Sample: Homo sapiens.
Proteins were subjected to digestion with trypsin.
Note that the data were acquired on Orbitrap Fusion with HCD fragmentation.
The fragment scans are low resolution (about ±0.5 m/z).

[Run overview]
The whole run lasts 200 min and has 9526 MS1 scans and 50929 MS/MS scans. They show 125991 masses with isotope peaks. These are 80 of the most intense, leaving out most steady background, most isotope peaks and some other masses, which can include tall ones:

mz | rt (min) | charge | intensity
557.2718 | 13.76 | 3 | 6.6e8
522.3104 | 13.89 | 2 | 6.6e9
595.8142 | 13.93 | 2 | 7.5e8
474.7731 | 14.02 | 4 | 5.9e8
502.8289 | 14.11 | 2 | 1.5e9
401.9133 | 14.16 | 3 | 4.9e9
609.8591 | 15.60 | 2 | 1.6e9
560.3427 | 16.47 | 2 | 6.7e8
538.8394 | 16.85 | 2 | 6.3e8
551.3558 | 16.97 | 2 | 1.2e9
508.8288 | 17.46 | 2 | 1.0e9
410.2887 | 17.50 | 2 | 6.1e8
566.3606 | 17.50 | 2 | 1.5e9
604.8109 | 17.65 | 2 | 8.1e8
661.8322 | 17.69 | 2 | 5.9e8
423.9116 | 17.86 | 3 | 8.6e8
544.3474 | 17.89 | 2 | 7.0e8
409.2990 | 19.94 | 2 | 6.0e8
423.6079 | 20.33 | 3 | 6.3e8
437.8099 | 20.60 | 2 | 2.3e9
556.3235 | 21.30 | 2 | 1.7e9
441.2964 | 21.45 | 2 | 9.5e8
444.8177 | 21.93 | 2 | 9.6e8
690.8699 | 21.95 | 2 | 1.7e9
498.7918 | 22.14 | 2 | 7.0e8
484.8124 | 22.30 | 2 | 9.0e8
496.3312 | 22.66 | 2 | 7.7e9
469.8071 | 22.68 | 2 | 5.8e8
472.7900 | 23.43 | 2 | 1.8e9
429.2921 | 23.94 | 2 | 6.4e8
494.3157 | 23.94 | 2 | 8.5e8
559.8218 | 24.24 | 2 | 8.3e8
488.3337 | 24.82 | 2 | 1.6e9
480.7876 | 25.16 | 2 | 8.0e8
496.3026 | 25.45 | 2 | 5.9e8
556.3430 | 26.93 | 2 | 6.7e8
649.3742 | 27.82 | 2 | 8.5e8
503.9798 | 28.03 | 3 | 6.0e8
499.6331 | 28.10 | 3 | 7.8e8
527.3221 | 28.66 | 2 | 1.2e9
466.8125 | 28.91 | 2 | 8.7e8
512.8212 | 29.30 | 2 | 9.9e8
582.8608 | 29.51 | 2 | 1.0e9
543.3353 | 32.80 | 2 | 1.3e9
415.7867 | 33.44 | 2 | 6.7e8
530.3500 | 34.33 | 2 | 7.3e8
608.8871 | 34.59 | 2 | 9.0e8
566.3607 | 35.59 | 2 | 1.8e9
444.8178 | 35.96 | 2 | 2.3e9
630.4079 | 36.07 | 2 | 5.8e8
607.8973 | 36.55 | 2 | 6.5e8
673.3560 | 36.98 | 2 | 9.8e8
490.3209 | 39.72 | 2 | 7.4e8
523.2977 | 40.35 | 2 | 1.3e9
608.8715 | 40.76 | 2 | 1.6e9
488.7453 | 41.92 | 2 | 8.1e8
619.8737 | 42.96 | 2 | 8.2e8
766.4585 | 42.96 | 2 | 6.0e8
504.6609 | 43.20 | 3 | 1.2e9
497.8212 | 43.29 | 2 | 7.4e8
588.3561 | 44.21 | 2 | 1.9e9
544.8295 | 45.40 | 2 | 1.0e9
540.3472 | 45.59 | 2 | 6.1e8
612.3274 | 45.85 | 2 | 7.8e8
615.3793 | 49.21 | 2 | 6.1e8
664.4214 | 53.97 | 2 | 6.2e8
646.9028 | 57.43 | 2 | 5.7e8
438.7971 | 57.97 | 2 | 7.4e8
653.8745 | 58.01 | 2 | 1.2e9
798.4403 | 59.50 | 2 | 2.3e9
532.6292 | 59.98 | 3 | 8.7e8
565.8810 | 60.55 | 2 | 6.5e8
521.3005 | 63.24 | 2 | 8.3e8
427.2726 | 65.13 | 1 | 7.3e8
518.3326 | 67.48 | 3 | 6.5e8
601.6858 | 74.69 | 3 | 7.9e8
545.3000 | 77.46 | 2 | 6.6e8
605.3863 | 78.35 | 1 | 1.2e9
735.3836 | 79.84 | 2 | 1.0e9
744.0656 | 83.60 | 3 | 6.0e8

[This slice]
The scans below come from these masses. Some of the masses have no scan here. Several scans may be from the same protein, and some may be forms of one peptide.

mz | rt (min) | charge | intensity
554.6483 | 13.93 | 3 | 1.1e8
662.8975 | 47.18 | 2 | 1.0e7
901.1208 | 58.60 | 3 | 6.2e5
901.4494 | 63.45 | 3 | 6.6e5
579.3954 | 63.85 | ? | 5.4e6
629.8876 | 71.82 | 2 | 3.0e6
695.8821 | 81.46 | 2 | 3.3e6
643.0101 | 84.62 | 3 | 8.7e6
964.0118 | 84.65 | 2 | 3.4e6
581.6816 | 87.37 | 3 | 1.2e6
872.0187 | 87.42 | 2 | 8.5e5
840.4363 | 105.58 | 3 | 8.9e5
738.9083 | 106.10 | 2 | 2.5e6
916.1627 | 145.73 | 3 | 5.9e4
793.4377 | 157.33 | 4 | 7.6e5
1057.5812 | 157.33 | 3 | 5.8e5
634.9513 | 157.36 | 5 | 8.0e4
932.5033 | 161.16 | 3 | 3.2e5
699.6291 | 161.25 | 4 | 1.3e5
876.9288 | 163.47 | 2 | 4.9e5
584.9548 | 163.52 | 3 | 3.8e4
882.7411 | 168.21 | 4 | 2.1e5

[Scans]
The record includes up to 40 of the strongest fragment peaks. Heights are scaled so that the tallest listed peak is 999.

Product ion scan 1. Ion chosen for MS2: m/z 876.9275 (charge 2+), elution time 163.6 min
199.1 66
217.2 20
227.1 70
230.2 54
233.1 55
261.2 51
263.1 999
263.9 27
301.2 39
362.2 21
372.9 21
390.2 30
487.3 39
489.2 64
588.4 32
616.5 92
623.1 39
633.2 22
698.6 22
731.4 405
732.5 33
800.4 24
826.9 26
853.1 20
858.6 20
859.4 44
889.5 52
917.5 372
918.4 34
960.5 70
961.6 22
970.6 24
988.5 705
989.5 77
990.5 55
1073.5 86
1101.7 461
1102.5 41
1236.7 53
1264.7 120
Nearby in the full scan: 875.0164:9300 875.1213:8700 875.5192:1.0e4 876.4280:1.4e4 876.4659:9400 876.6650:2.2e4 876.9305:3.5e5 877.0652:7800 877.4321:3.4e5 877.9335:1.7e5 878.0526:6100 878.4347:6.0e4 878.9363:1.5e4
Potential peptides:
#1 [TMT6plex]-AWEDWAIYPEPF (99%)
Labelled peaks: {"263.1": "y2", "301.2": "b1", "487.3": "b2", "489.2": "y4", "588.4": "a3", "616.5": "b3", "731.4": "b4", "732.5": "b4 isotope", "889.5": "a5", "917.5": "b5", "918.4": "b5 isotope", "960.5": "a6", "970.6": "b6-H2O", "988.5": "b6", "989.5": "b6 isotope", "1073.5": "a7", "1101.7": "b7", "1102.5": "b7 isotope", "1236.7": "a8", "1264.7": "b8"}

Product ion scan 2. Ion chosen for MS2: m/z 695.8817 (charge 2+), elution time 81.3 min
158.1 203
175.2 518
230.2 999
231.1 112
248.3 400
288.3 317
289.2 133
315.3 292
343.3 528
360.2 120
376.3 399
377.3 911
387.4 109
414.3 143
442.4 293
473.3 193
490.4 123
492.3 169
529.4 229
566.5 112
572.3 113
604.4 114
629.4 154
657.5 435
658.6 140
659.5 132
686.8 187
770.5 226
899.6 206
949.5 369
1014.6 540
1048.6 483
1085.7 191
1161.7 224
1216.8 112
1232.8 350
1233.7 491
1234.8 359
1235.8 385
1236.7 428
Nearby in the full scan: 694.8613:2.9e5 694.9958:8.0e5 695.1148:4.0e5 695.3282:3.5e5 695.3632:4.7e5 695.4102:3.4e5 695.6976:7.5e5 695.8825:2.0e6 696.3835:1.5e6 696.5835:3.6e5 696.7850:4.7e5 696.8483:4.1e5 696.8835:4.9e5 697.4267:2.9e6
Potential peptides:
#1 [TMT6plex]-LVSQIEDAMR (99%)
Labelled peaks: {"158.1": "y1-NH3", "175.2": "y1", "288.3": "y2-H2O", "315.3": "a1", "343.3": "b1", "360.2": "y3-NH3", "377.3": "y3", "414.3": "a2", "442.4": "b2", "492.3": "y4", "529.4": "b3", "629.4": "a4", "657.5": "b4", "658.6": "b4 isotope", "686.8": "precursor-H2O++", "770.5": "b5", "899.6": "b6", "949.5": "y8", "1014.6": "b7", "1048.6": "y9", "1085.7": "b8", "1216.8": "b9"}

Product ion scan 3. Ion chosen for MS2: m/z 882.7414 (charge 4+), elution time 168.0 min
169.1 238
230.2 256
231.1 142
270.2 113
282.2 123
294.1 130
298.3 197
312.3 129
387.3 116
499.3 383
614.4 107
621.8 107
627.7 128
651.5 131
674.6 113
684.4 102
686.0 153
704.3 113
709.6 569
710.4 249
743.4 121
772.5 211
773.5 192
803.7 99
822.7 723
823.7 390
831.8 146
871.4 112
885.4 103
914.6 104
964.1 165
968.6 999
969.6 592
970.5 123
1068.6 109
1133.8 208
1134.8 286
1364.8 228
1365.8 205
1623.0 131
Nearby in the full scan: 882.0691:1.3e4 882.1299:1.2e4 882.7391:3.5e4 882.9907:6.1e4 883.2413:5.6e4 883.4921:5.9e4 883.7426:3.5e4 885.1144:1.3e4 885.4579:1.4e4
Potential peptides:
#1 [TMT6plex]-LGVPLLPLTPAIYTGAVEEPAEVPVPEQGWR (90%)
Labelled peaks: {"499.3": "b3", "651.5": "b11++", "709.6": "b5", "710.4": "b5 isotope", "772.5": "y6", "822.7": "b6", "823.7": "b6 isotope", "871.4": "y7", "968.6": "y8", "969.6": "y8 isotope", "1133.8": "b9", "1364.8": "y12", "1365.8": "y12 isotope", "1623.0": "y14"}

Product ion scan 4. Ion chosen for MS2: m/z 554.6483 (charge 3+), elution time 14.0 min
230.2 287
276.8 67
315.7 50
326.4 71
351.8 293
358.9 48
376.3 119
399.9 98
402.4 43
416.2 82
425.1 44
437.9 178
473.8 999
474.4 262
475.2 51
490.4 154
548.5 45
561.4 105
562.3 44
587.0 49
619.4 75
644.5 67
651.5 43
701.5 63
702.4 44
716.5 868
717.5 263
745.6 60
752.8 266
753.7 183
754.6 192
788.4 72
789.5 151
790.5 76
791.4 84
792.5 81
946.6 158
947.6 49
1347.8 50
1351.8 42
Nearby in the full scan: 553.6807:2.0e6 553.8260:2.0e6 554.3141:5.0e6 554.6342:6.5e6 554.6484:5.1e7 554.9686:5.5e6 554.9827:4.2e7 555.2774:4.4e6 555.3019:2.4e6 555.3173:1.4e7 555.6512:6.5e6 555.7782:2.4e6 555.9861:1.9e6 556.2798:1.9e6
Potential peptides:
#1 [TMT6plex]-K[TMT6plex]DEDPENK[TMT6plex] (99%)
Labelled peaks: {"351.8": "b2++", "358.9": "y4++", "376.3": "y1", "416.2": "y5++ or b3++", "473.8": "b4++", "490.4": "y2", "587.0": "b6++", "619.4": "y3", "716.5": "y4", "717.5": "y4 isotope", "946.6": "b4", "947.6": "b4 isotope"}

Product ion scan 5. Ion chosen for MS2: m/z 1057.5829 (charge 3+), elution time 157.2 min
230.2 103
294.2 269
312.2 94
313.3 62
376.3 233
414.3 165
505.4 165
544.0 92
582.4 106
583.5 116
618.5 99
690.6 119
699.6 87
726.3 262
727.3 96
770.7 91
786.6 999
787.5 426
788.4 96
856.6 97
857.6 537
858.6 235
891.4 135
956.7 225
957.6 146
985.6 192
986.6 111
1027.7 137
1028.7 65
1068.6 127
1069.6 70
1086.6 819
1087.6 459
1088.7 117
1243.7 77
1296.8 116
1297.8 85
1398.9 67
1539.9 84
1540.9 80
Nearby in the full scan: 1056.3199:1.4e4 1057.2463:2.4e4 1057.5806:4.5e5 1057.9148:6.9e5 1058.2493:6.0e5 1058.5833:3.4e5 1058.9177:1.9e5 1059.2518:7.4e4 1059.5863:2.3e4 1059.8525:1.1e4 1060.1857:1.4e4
Potential peptides:
#1 [TMT6plex]-LAPESEETPLTAAQLFSEAVAPAIEK[TMT6plex] (99%)
Labelled peaks: {"376.3": "y1", "414.3": "b2", "505.4": "y2", "544.0": "b8++", "618.5": "y3", "699.6": "b11++ or a5", "770.7": "b13++", "786.6": "y5", "787.5": "y5 isotope", "856.6": "b6", "857.6": "y6", "858.6": "y6 isotope", "891.4": "b15++", "956.7": "y7", "957.6": "y7 isotope", "985.6": "b7", "986.6": "b7 isotope", "1027.7": "y8", "1028.7": "y8 isotope", "1068.6": "b8-H2O", "1069.6": "b8-H2O isotope", "1086.6": "b8", "1087.6": "b8 isotope", "1243.7": "y10", "1296.8": "b10", "1297.8": "b10 isotope", "1539.9": "b13", "1540.9": "b13 isotope"}

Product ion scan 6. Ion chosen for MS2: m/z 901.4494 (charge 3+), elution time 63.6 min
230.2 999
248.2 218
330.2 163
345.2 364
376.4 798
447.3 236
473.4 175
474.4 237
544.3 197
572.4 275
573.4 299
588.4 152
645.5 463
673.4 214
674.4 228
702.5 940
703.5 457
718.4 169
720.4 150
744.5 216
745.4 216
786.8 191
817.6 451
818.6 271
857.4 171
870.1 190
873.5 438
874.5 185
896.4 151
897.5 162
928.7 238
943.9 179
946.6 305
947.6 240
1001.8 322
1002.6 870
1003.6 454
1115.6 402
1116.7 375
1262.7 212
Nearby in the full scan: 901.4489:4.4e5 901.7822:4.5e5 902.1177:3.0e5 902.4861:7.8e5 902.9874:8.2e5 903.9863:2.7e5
Potential peptides:
#1 [TMT6plex]-DQVTAQ[Deamidated]EIFQDNHEDGPTAK[TMT6plex] (55%)
#2 [TMT6plex]-DQ[Deamidated]VTAQEIFQDNHEDGPTAK[TMT6plex] (40%)
The site of the modification is ambiguous.
Labelled peaks under the best match: {"345.2": "b1", "376.4": "y1", "447.3": "y2", "473.4": "b2", "544.3": "a3", "572.4": "b3", "645.5": "y4", "673.4": "b4", "702.5": "y5", "703.5": "y5 isotope", "744.5": "b5", "786.8": "y19+++", "817.6": "y6", "818.6": "y6 isotope", "870.1": "b13-H2O++", "873.5": "b6", "874.5": "b6 isotope", "928.7": "y7-H2O", "943.9": "b14++", "946.6": "y7", "1002.6": "b7", "1003.6": "b7 isotope", "1115.6": "b8 or y18++", "1262.7": "b9"}

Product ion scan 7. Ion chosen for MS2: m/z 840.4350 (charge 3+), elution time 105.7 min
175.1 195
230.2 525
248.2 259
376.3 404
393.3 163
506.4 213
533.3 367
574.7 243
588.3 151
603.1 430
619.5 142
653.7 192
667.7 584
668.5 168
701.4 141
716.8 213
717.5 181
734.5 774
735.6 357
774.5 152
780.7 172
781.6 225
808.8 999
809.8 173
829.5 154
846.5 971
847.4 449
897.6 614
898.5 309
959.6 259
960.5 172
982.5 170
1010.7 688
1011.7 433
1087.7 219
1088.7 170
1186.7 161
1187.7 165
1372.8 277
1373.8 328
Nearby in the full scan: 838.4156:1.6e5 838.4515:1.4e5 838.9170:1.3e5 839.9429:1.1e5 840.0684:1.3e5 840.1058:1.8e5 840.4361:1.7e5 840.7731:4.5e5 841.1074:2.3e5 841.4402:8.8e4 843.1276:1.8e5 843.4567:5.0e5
Potential peptides:
#1 [TMT6plex]-YLLDYLHGEVQIPTDEQTR (99%)
Labelled peaks: {"175.1": "y1", "393.3": "b1", "506.4": "b2", "533.3": "y4", "574.7": "b7++", "603.1": "b8++", "619.5": "b3", "667.7": "b9++", "716.8": "b10++", "734.5": "b4", "735.6": "b4 isotope", "780.7": "b11++", "846.5": "y7", "847.4": "y7 isotope", "897.6": "b5", "898.5": "b5 isotope", "959.6": "y8", "960.5": "y8 isotope", "1010.7": "b6", "1011.7": "b6 isotope", "1087.7": "y9", "1088.7": "y9 isotope", "1186.7": "y10", "1187.7": "b8-NH3", "1372.8": "y12"}

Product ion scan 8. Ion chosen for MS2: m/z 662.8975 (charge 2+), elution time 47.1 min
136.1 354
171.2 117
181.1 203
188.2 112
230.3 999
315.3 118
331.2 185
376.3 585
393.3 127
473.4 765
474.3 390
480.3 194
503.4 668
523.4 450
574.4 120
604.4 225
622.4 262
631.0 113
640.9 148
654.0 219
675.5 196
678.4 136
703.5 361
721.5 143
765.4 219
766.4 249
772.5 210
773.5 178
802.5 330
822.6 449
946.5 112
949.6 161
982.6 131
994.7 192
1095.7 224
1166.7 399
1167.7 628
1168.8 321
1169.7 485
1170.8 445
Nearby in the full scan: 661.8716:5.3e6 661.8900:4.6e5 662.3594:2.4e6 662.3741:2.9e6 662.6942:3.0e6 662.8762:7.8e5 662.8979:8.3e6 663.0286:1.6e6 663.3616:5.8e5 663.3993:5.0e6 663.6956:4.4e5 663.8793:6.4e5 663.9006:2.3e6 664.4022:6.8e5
Potential peptides:
#1 [TMT6plex]-TGDTVVFK[TMT6plex] (99%)
Labelled peaks: {"331.2": "b1", "376.3": "y1", "503.4": "b3", "523.4": "y2", "604.4": "b4", "622.4": "y3", "654.0": "precursor-H2O++", "675.5": "a5", "703.5": "b5", "721.5": "y4", "802.5": "b6", "822.6": "y5", "949.6": "b7", "994.7": "y7"}

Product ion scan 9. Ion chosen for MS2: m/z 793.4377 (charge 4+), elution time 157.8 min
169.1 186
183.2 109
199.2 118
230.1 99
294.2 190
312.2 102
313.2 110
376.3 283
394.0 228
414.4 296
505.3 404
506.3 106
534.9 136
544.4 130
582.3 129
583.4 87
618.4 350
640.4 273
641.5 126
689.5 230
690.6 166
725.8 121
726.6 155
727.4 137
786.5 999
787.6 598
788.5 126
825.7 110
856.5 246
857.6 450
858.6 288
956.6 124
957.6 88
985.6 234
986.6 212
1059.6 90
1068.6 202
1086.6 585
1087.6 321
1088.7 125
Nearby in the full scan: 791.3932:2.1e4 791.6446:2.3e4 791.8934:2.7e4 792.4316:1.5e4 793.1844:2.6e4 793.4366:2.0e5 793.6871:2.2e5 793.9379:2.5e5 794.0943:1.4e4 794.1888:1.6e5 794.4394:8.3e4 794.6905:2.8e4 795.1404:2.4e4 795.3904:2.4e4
The same neutral mass as scan 5, at another charge. The peaks in common include scan 5's b7, b8, y1, y2, y3, y5, y6 and y7.
Potential peptides:
#1 [TMT6plex]-LAPESEETPLTAAQLFSEAVAPAIEK[TMT6plex] (99%)
Labelled peaks: {"376.3": "y1", "394.0": "y5++", "414.4": "b2", "505.3": "y2", "506.3": "y2 isotope", "618.4": "y3", "640.4": "b4", "641.5": "b4 isotope", "689.5": "y4", "786.5": "y5", "787.6": "y5 isotope", "825.7": "b14-H2O++", "856.5": "b6", "857.6": "y6", "858.6": "y6 isotope", "956.6": "y7", "957.6": "y7 isotope", "985.6": "b7", "1068.6": "b8-H2O", "1086.6": "b8", "1087.6": "b8 isotope"}

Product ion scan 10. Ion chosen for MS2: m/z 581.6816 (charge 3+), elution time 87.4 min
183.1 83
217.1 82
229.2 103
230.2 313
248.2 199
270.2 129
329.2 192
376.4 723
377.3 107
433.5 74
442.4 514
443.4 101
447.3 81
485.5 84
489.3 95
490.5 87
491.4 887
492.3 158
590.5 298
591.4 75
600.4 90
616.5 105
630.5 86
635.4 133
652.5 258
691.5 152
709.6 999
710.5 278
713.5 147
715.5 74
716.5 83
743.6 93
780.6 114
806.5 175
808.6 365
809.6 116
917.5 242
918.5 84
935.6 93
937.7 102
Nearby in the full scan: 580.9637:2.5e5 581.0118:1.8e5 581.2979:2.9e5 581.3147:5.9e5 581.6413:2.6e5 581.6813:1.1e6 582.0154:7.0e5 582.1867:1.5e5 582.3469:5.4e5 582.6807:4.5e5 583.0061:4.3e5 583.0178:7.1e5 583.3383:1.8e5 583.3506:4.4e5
Potential peptides:
#1 [TMT6plex]-VLPLGVEDTVDK[TMT6plex] (99%)
Labelled peaks: {"329.2": "b1", "376.4": "y1", "377.3": "y1 isotope", "442.4": "b2", "443.4": "b2 isotope", "491.4": "y2", "492.3": "y2 isotope", "590.5": "y3", "591.4": "y3 isotope", "652.5": "b4", "691.5": "y4", "709.6": "b5", "710.5": "b5 isotope", "806.5": "y5", "808.6": "b6", "809.6": "b6 isotope", "935.6": "y6", "937.7": "b7"}

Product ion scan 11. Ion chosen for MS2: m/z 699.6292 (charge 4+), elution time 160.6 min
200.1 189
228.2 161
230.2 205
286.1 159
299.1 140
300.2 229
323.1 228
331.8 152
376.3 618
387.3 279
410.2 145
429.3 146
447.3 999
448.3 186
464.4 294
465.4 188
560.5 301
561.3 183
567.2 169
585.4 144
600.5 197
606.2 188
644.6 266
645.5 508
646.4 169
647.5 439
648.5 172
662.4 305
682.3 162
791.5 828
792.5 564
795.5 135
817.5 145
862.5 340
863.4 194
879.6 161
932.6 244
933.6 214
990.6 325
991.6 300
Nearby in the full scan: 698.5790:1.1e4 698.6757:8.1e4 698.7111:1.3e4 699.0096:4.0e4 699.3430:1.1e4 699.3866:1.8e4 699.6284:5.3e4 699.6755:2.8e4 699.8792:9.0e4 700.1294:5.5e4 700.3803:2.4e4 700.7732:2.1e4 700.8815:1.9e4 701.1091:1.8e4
Potential peptides:
#1 [TMT6plex]-YAPTEAQLNAVDALIDSM[Oxidation]SLAK[TMT6plex] (90%)
Labelled peaks: {"331.8": "b4++", "376.3": "y1", "429.3": "y2-H2O", "447.3": "y2", "448.3": "y2 isotope", "464.4": "b2", "560.5": "y3", "647.5": "y4", "648.5": "y4 isotope", "662.4": "b4", "791.5": "b5", "862.5": "b6", "863.4": "b6 isotope", "990.6": "b7"}

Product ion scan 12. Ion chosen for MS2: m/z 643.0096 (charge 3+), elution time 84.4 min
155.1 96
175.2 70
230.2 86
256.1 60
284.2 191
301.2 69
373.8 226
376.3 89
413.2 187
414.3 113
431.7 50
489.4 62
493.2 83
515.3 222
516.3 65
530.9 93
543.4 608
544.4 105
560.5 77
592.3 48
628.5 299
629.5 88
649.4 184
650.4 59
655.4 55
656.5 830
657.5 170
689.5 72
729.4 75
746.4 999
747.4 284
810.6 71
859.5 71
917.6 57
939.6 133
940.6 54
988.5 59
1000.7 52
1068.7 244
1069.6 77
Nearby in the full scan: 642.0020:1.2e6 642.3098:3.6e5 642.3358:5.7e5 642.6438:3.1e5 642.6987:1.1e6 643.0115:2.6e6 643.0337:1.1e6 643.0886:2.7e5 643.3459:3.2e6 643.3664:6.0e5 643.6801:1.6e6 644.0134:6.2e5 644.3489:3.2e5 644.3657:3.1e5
Potential peptides:
#1 [TMT6plex]-ALEIPGEELPGVC[Carbamidomethyl]SAR (99%)
Labelled peaks: {"175.2": "y1", "301.2": "b1", "373.8": "y7++", "493.2": "y4", "515.3": "a3", "543.4": "b3", "544.4": "b3 isotope", "592.3": "y5", "628.5": "a4", "649.4": "y6", "650.4": "y6 isotope", "656.5": "b4", "657.5": "b4 isotope", "729.4": "y7-NH3", "746.4": "y7", "747.4": "y7 isotope", "810.6": "b6", "859.5": "y8", "939.6": "b7", "940.6": "b7 isotope", "988.5": "y9", "1068.7": "b8", "1069.6": "b8 isotope"}

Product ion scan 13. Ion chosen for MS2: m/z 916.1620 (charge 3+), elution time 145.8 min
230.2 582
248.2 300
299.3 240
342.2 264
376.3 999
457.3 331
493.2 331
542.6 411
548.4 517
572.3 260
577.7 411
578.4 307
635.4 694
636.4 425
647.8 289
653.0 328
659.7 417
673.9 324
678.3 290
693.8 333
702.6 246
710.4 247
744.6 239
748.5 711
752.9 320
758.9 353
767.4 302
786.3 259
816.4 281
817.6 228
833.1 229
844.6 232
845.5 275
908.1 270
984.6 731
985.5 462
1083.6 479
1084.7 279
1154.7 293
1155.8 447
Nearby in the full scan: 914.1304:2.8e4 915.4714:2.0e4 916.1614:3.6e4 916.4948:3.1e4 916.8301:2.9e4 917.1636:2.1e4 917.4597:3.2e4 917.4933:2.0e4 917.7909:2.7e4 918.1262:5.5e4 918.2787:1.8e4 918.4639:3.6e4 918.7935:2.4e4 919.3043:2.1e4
Potential peptides:
#1 [TMT6plex]-S[Formyl]INPDEAVAYGAAVQAAILSGDK[TMT6plex] (35%)
Labelled peaks: {"376.3": "y1", "548.4": "y3", "572.3": "b3", "635.4": "y4", "748.5": "y5", "758.9": "b13++", "767.4": "b5-NH3", "844.6": "y6-NH3", "908.1": "b16++", "984.6": "b7", "985.5": "b7 isotope", "1083.6": "b8", "1084.7": "b8 isotope", "1154.7": "b9"}

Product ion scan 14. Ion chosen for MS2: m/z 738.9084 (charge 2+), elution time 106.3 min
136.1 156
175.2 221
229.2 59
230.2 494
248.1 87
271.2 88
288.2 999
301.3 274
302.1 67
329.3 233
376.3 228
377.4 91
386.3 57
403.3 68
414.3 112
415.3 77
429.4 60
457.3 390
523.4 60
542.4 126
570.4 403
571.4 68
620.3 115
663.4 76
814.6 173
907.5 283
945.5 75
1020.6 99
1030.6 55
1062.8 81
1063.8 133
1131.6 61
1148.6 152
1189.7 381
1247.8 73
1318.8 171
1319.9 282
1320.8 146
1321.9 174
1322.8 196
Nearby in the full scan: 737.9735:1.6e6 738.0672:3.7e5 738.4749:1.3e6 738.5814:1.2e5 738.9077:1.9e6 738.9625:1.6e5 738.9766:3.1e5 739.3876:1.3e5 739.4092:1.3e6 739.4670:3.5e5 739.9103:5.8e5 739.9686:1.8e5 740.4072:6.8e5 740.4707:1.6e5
Potential peptides:
#1 [TMT6plex]-VQLPFMEDLR (99%)
Labelled peaks: {"175.2": "y1", "271.2": "y2-NH3", "288.2": "y2", "301.3": "a1", "329.3": "b1", "386.3": "y3-NH3", "403.3": "y3", "429.4": "a2", "457.3": "b2", "542.4": "a3", "570.4": "b3", "571.4": "b3 isotope", "663.4": "y5", "814.6": "b5", "907.5": "y7", "945.5": "b6", "1020.6": "y8", "1131.6": "y9-NH3", "1148.6": "y9", "1189.7": "b8"}

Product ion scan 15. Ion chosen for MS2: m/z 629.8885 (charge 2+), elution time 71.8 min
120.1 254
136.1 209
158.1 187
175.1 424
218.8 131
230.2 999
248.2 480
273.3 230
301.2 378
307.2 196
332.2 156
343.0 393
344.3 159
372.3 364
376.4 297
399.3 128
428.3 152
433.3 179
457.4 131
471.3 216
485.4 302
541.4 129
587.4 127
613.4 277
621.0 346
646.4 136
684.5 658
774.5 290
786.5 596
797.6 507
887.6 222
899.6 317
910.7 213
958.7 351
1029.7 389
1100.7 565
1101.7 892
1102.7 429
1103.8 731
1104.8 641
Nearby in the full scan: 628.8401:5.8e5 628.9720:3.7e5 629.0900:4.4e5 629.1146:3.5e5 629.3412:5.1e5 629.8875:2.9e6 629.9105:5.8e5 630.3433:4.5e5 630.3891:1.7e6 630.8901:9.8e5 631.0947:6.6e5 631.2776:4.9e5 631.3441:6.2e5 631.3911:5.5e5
Potential peptides:
#1 [TMT6plex]-AAIQALLSSR (99%)
Labelled peaks: {"158.1": "y1-NH3", "175.1": "y1", "273.3": "a1", "301.2": "b1", "332.2": "y3-NH3", "344.3": "a2", "372.3": "b2", "457.4": "a3", "485.4": "b3", "613.4": "b4", "621.0": "precursor-H2O++", "646.4": "y6", "684.5": "b5", "774.5": "y7", "797.6": "b6", "887.6": "y8", "910.7": "b7", "958.7": "y9"}

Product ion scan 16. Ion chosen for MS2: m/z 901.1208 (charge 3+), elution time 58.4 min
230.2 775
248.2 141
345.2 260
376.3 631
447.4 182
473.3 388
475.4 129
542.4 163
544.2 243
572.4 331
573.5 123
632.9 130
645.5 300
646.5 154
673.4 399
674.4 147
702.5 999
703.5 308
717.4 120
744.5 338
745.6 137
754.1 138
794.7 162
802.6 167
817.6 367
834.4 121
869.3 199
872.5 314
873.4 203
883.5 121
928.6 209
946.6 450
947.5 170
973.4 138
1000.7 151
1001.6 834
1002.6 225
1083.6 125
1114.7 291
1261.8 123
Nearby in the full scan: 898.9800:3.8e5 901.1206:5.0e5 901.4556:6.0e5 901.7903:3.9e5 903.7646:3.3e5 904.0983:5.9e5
Potential peptides:
#1 [TMT6plex]-DQVTAQEIFQDNHEDGPTAK[TMT6plex] (99%)
Labelled peaks: {"345.2": "b1", "376.3": "y1", "447.4": "y2", "473.3": "b2", "542.4": "y8++", "572.4": "b3", "573.5": "b3 isotope", "645.5": "y4", "646.5": "y4 isotope", "673.4": "b4", "674.4": "b4 isotope", "702.5": "y5", "703.5": "y5 isotope", "744.5": "b5", "745.6": "b5 isotope", "794.7": "y12++", "817.6": "y6", "872.5": "b6", "873.4": "b6 isotope", "928.6": "y7-H2O", "946.6": "y7", "947.5": "y7 isotope", "1000.7": "b15++", "1001.6": "b7", "1002.6": "b7 isotope", "1083.6": "y8", "1114.7": "b8", "1261.8": "b9"}

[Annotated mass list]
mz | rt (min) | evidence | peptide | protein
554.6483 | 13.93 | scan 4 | [TMT6plex]-K[TMT6plex]DEDPENK[TMT6plex] | IK
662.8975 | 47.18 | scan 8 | [TMT6plex]-TGDTVVFK[TMT6plex] | ACSF3
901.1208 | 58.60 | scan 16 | [TMT6plex]-DQVTAQEIFQDNHEDGPTAK[TMT6plex] | XRCC5
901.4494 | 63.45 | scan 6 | [TMT6plex]-DQVTAQ[Deamidated]EIFQDNHEDGPTAK[TMT6plex] (site uncertain) | XRCC5
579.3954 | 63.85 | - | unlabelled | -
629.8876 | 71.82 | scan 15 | [TMT6plex]-AAIQALLSSR | FDXR
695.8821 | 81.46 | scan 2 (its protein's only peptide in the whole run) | [TMT6plex]-LVSQIEDAMR | MED15 (rests on one peptide)
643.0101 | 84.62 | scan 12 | [TMT6plex]-ALEIPGEELPGVC[Carbamidomethyl]SAR | FDXR
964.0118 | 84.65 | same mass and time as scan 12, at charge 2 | [TMT6plex]-ALEIPGEELPGVC[Carbamidomethyl]SAR | FDXR
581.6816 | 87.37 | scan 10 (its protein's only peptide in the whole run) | [TMT6plex]-VLPLGVEDTVDK[TMT6plex] | BRPF3 (rests on one peptide)
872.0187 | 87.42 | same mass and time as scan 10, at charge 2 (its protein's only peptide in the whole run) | [TMT6plex]-VLPLGVEDTVDK[TMT6plex] | BRPF3 (rests on one peptide)
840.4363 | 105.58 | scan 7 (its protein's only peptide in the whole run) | [TMT6plex]-YLLDYLHGEVQIPTDEQTR | KCTD18 (rests on one peptide)
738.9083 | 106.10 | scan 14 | [TMT6plex]-VQLPFMEDLR | XRCC5
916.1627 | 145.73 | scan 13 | [TMT6plex]-S[Formyl]INPDEAVAYGAAVQAAILSGDK[TMT6plex] (only a guess) | HSPA8, if the peptide is right
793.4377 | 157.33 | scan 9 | [TMT6plex]-LAPESEETPLTAAQLFSEAVAPAIEK[TMT6plex] | MRPL41
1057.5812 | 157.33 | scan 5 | [TMT6plex]-LAPESEETPLTAAQLFSEAVAPAIEK[TMT6plex] | MRPL41
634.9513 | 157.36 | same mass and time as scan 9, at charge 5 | [TMT6plex]-LAPESEETPLTAAQLFSEAVAPAIEK[TMT6plex] | MRPL41
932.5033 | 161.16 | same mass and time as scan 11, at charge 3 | [TMT6plex]-YAPTEAQLNAVDALIDSM[Oxidation]SLAK[TMT6plex] | XRCC5
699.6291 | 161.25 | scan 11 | [TMT6plex]-YAPTEAQLNAVDALIDSM[Oxidation]SLAK[TMT6plex] | XRCC5
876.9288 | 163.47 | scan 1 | [TMT6plex]-AWEDWAIYPEPF | U2SURP
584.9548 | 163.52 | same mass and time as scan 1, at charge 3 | [TMT6plex]-AWEDWAIYPEPF | U2SURP
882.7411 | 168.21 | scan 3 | [TMT6plex]-LGVPLLPLTPAIYTGAVEEPAEVPVPEQGWR | ACSF3

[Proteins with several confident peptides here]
- Scans 3 and 8: 2 peptides of Malonate--CoA ligase ACSF3, mitochondrial (ACSF3, Q4G176). These scans cover residues 163-193 and 455-462 of its 576 residues.
- Scans 6, 11, 14 and 16: 3 peptides of X-ray repair cross-complementing protein 5 (XRCC5, P13010). These scans cover residues 422-431, 444-465 and 546-565 of its 732 residues.
- Scans 12 and 15: 2 peptides of NADPH:adrenodoxin oxidoreductase, mitochondrial (FDXR, P22570). These scans cover residues 140-155 and 439-448 of its 491 residues.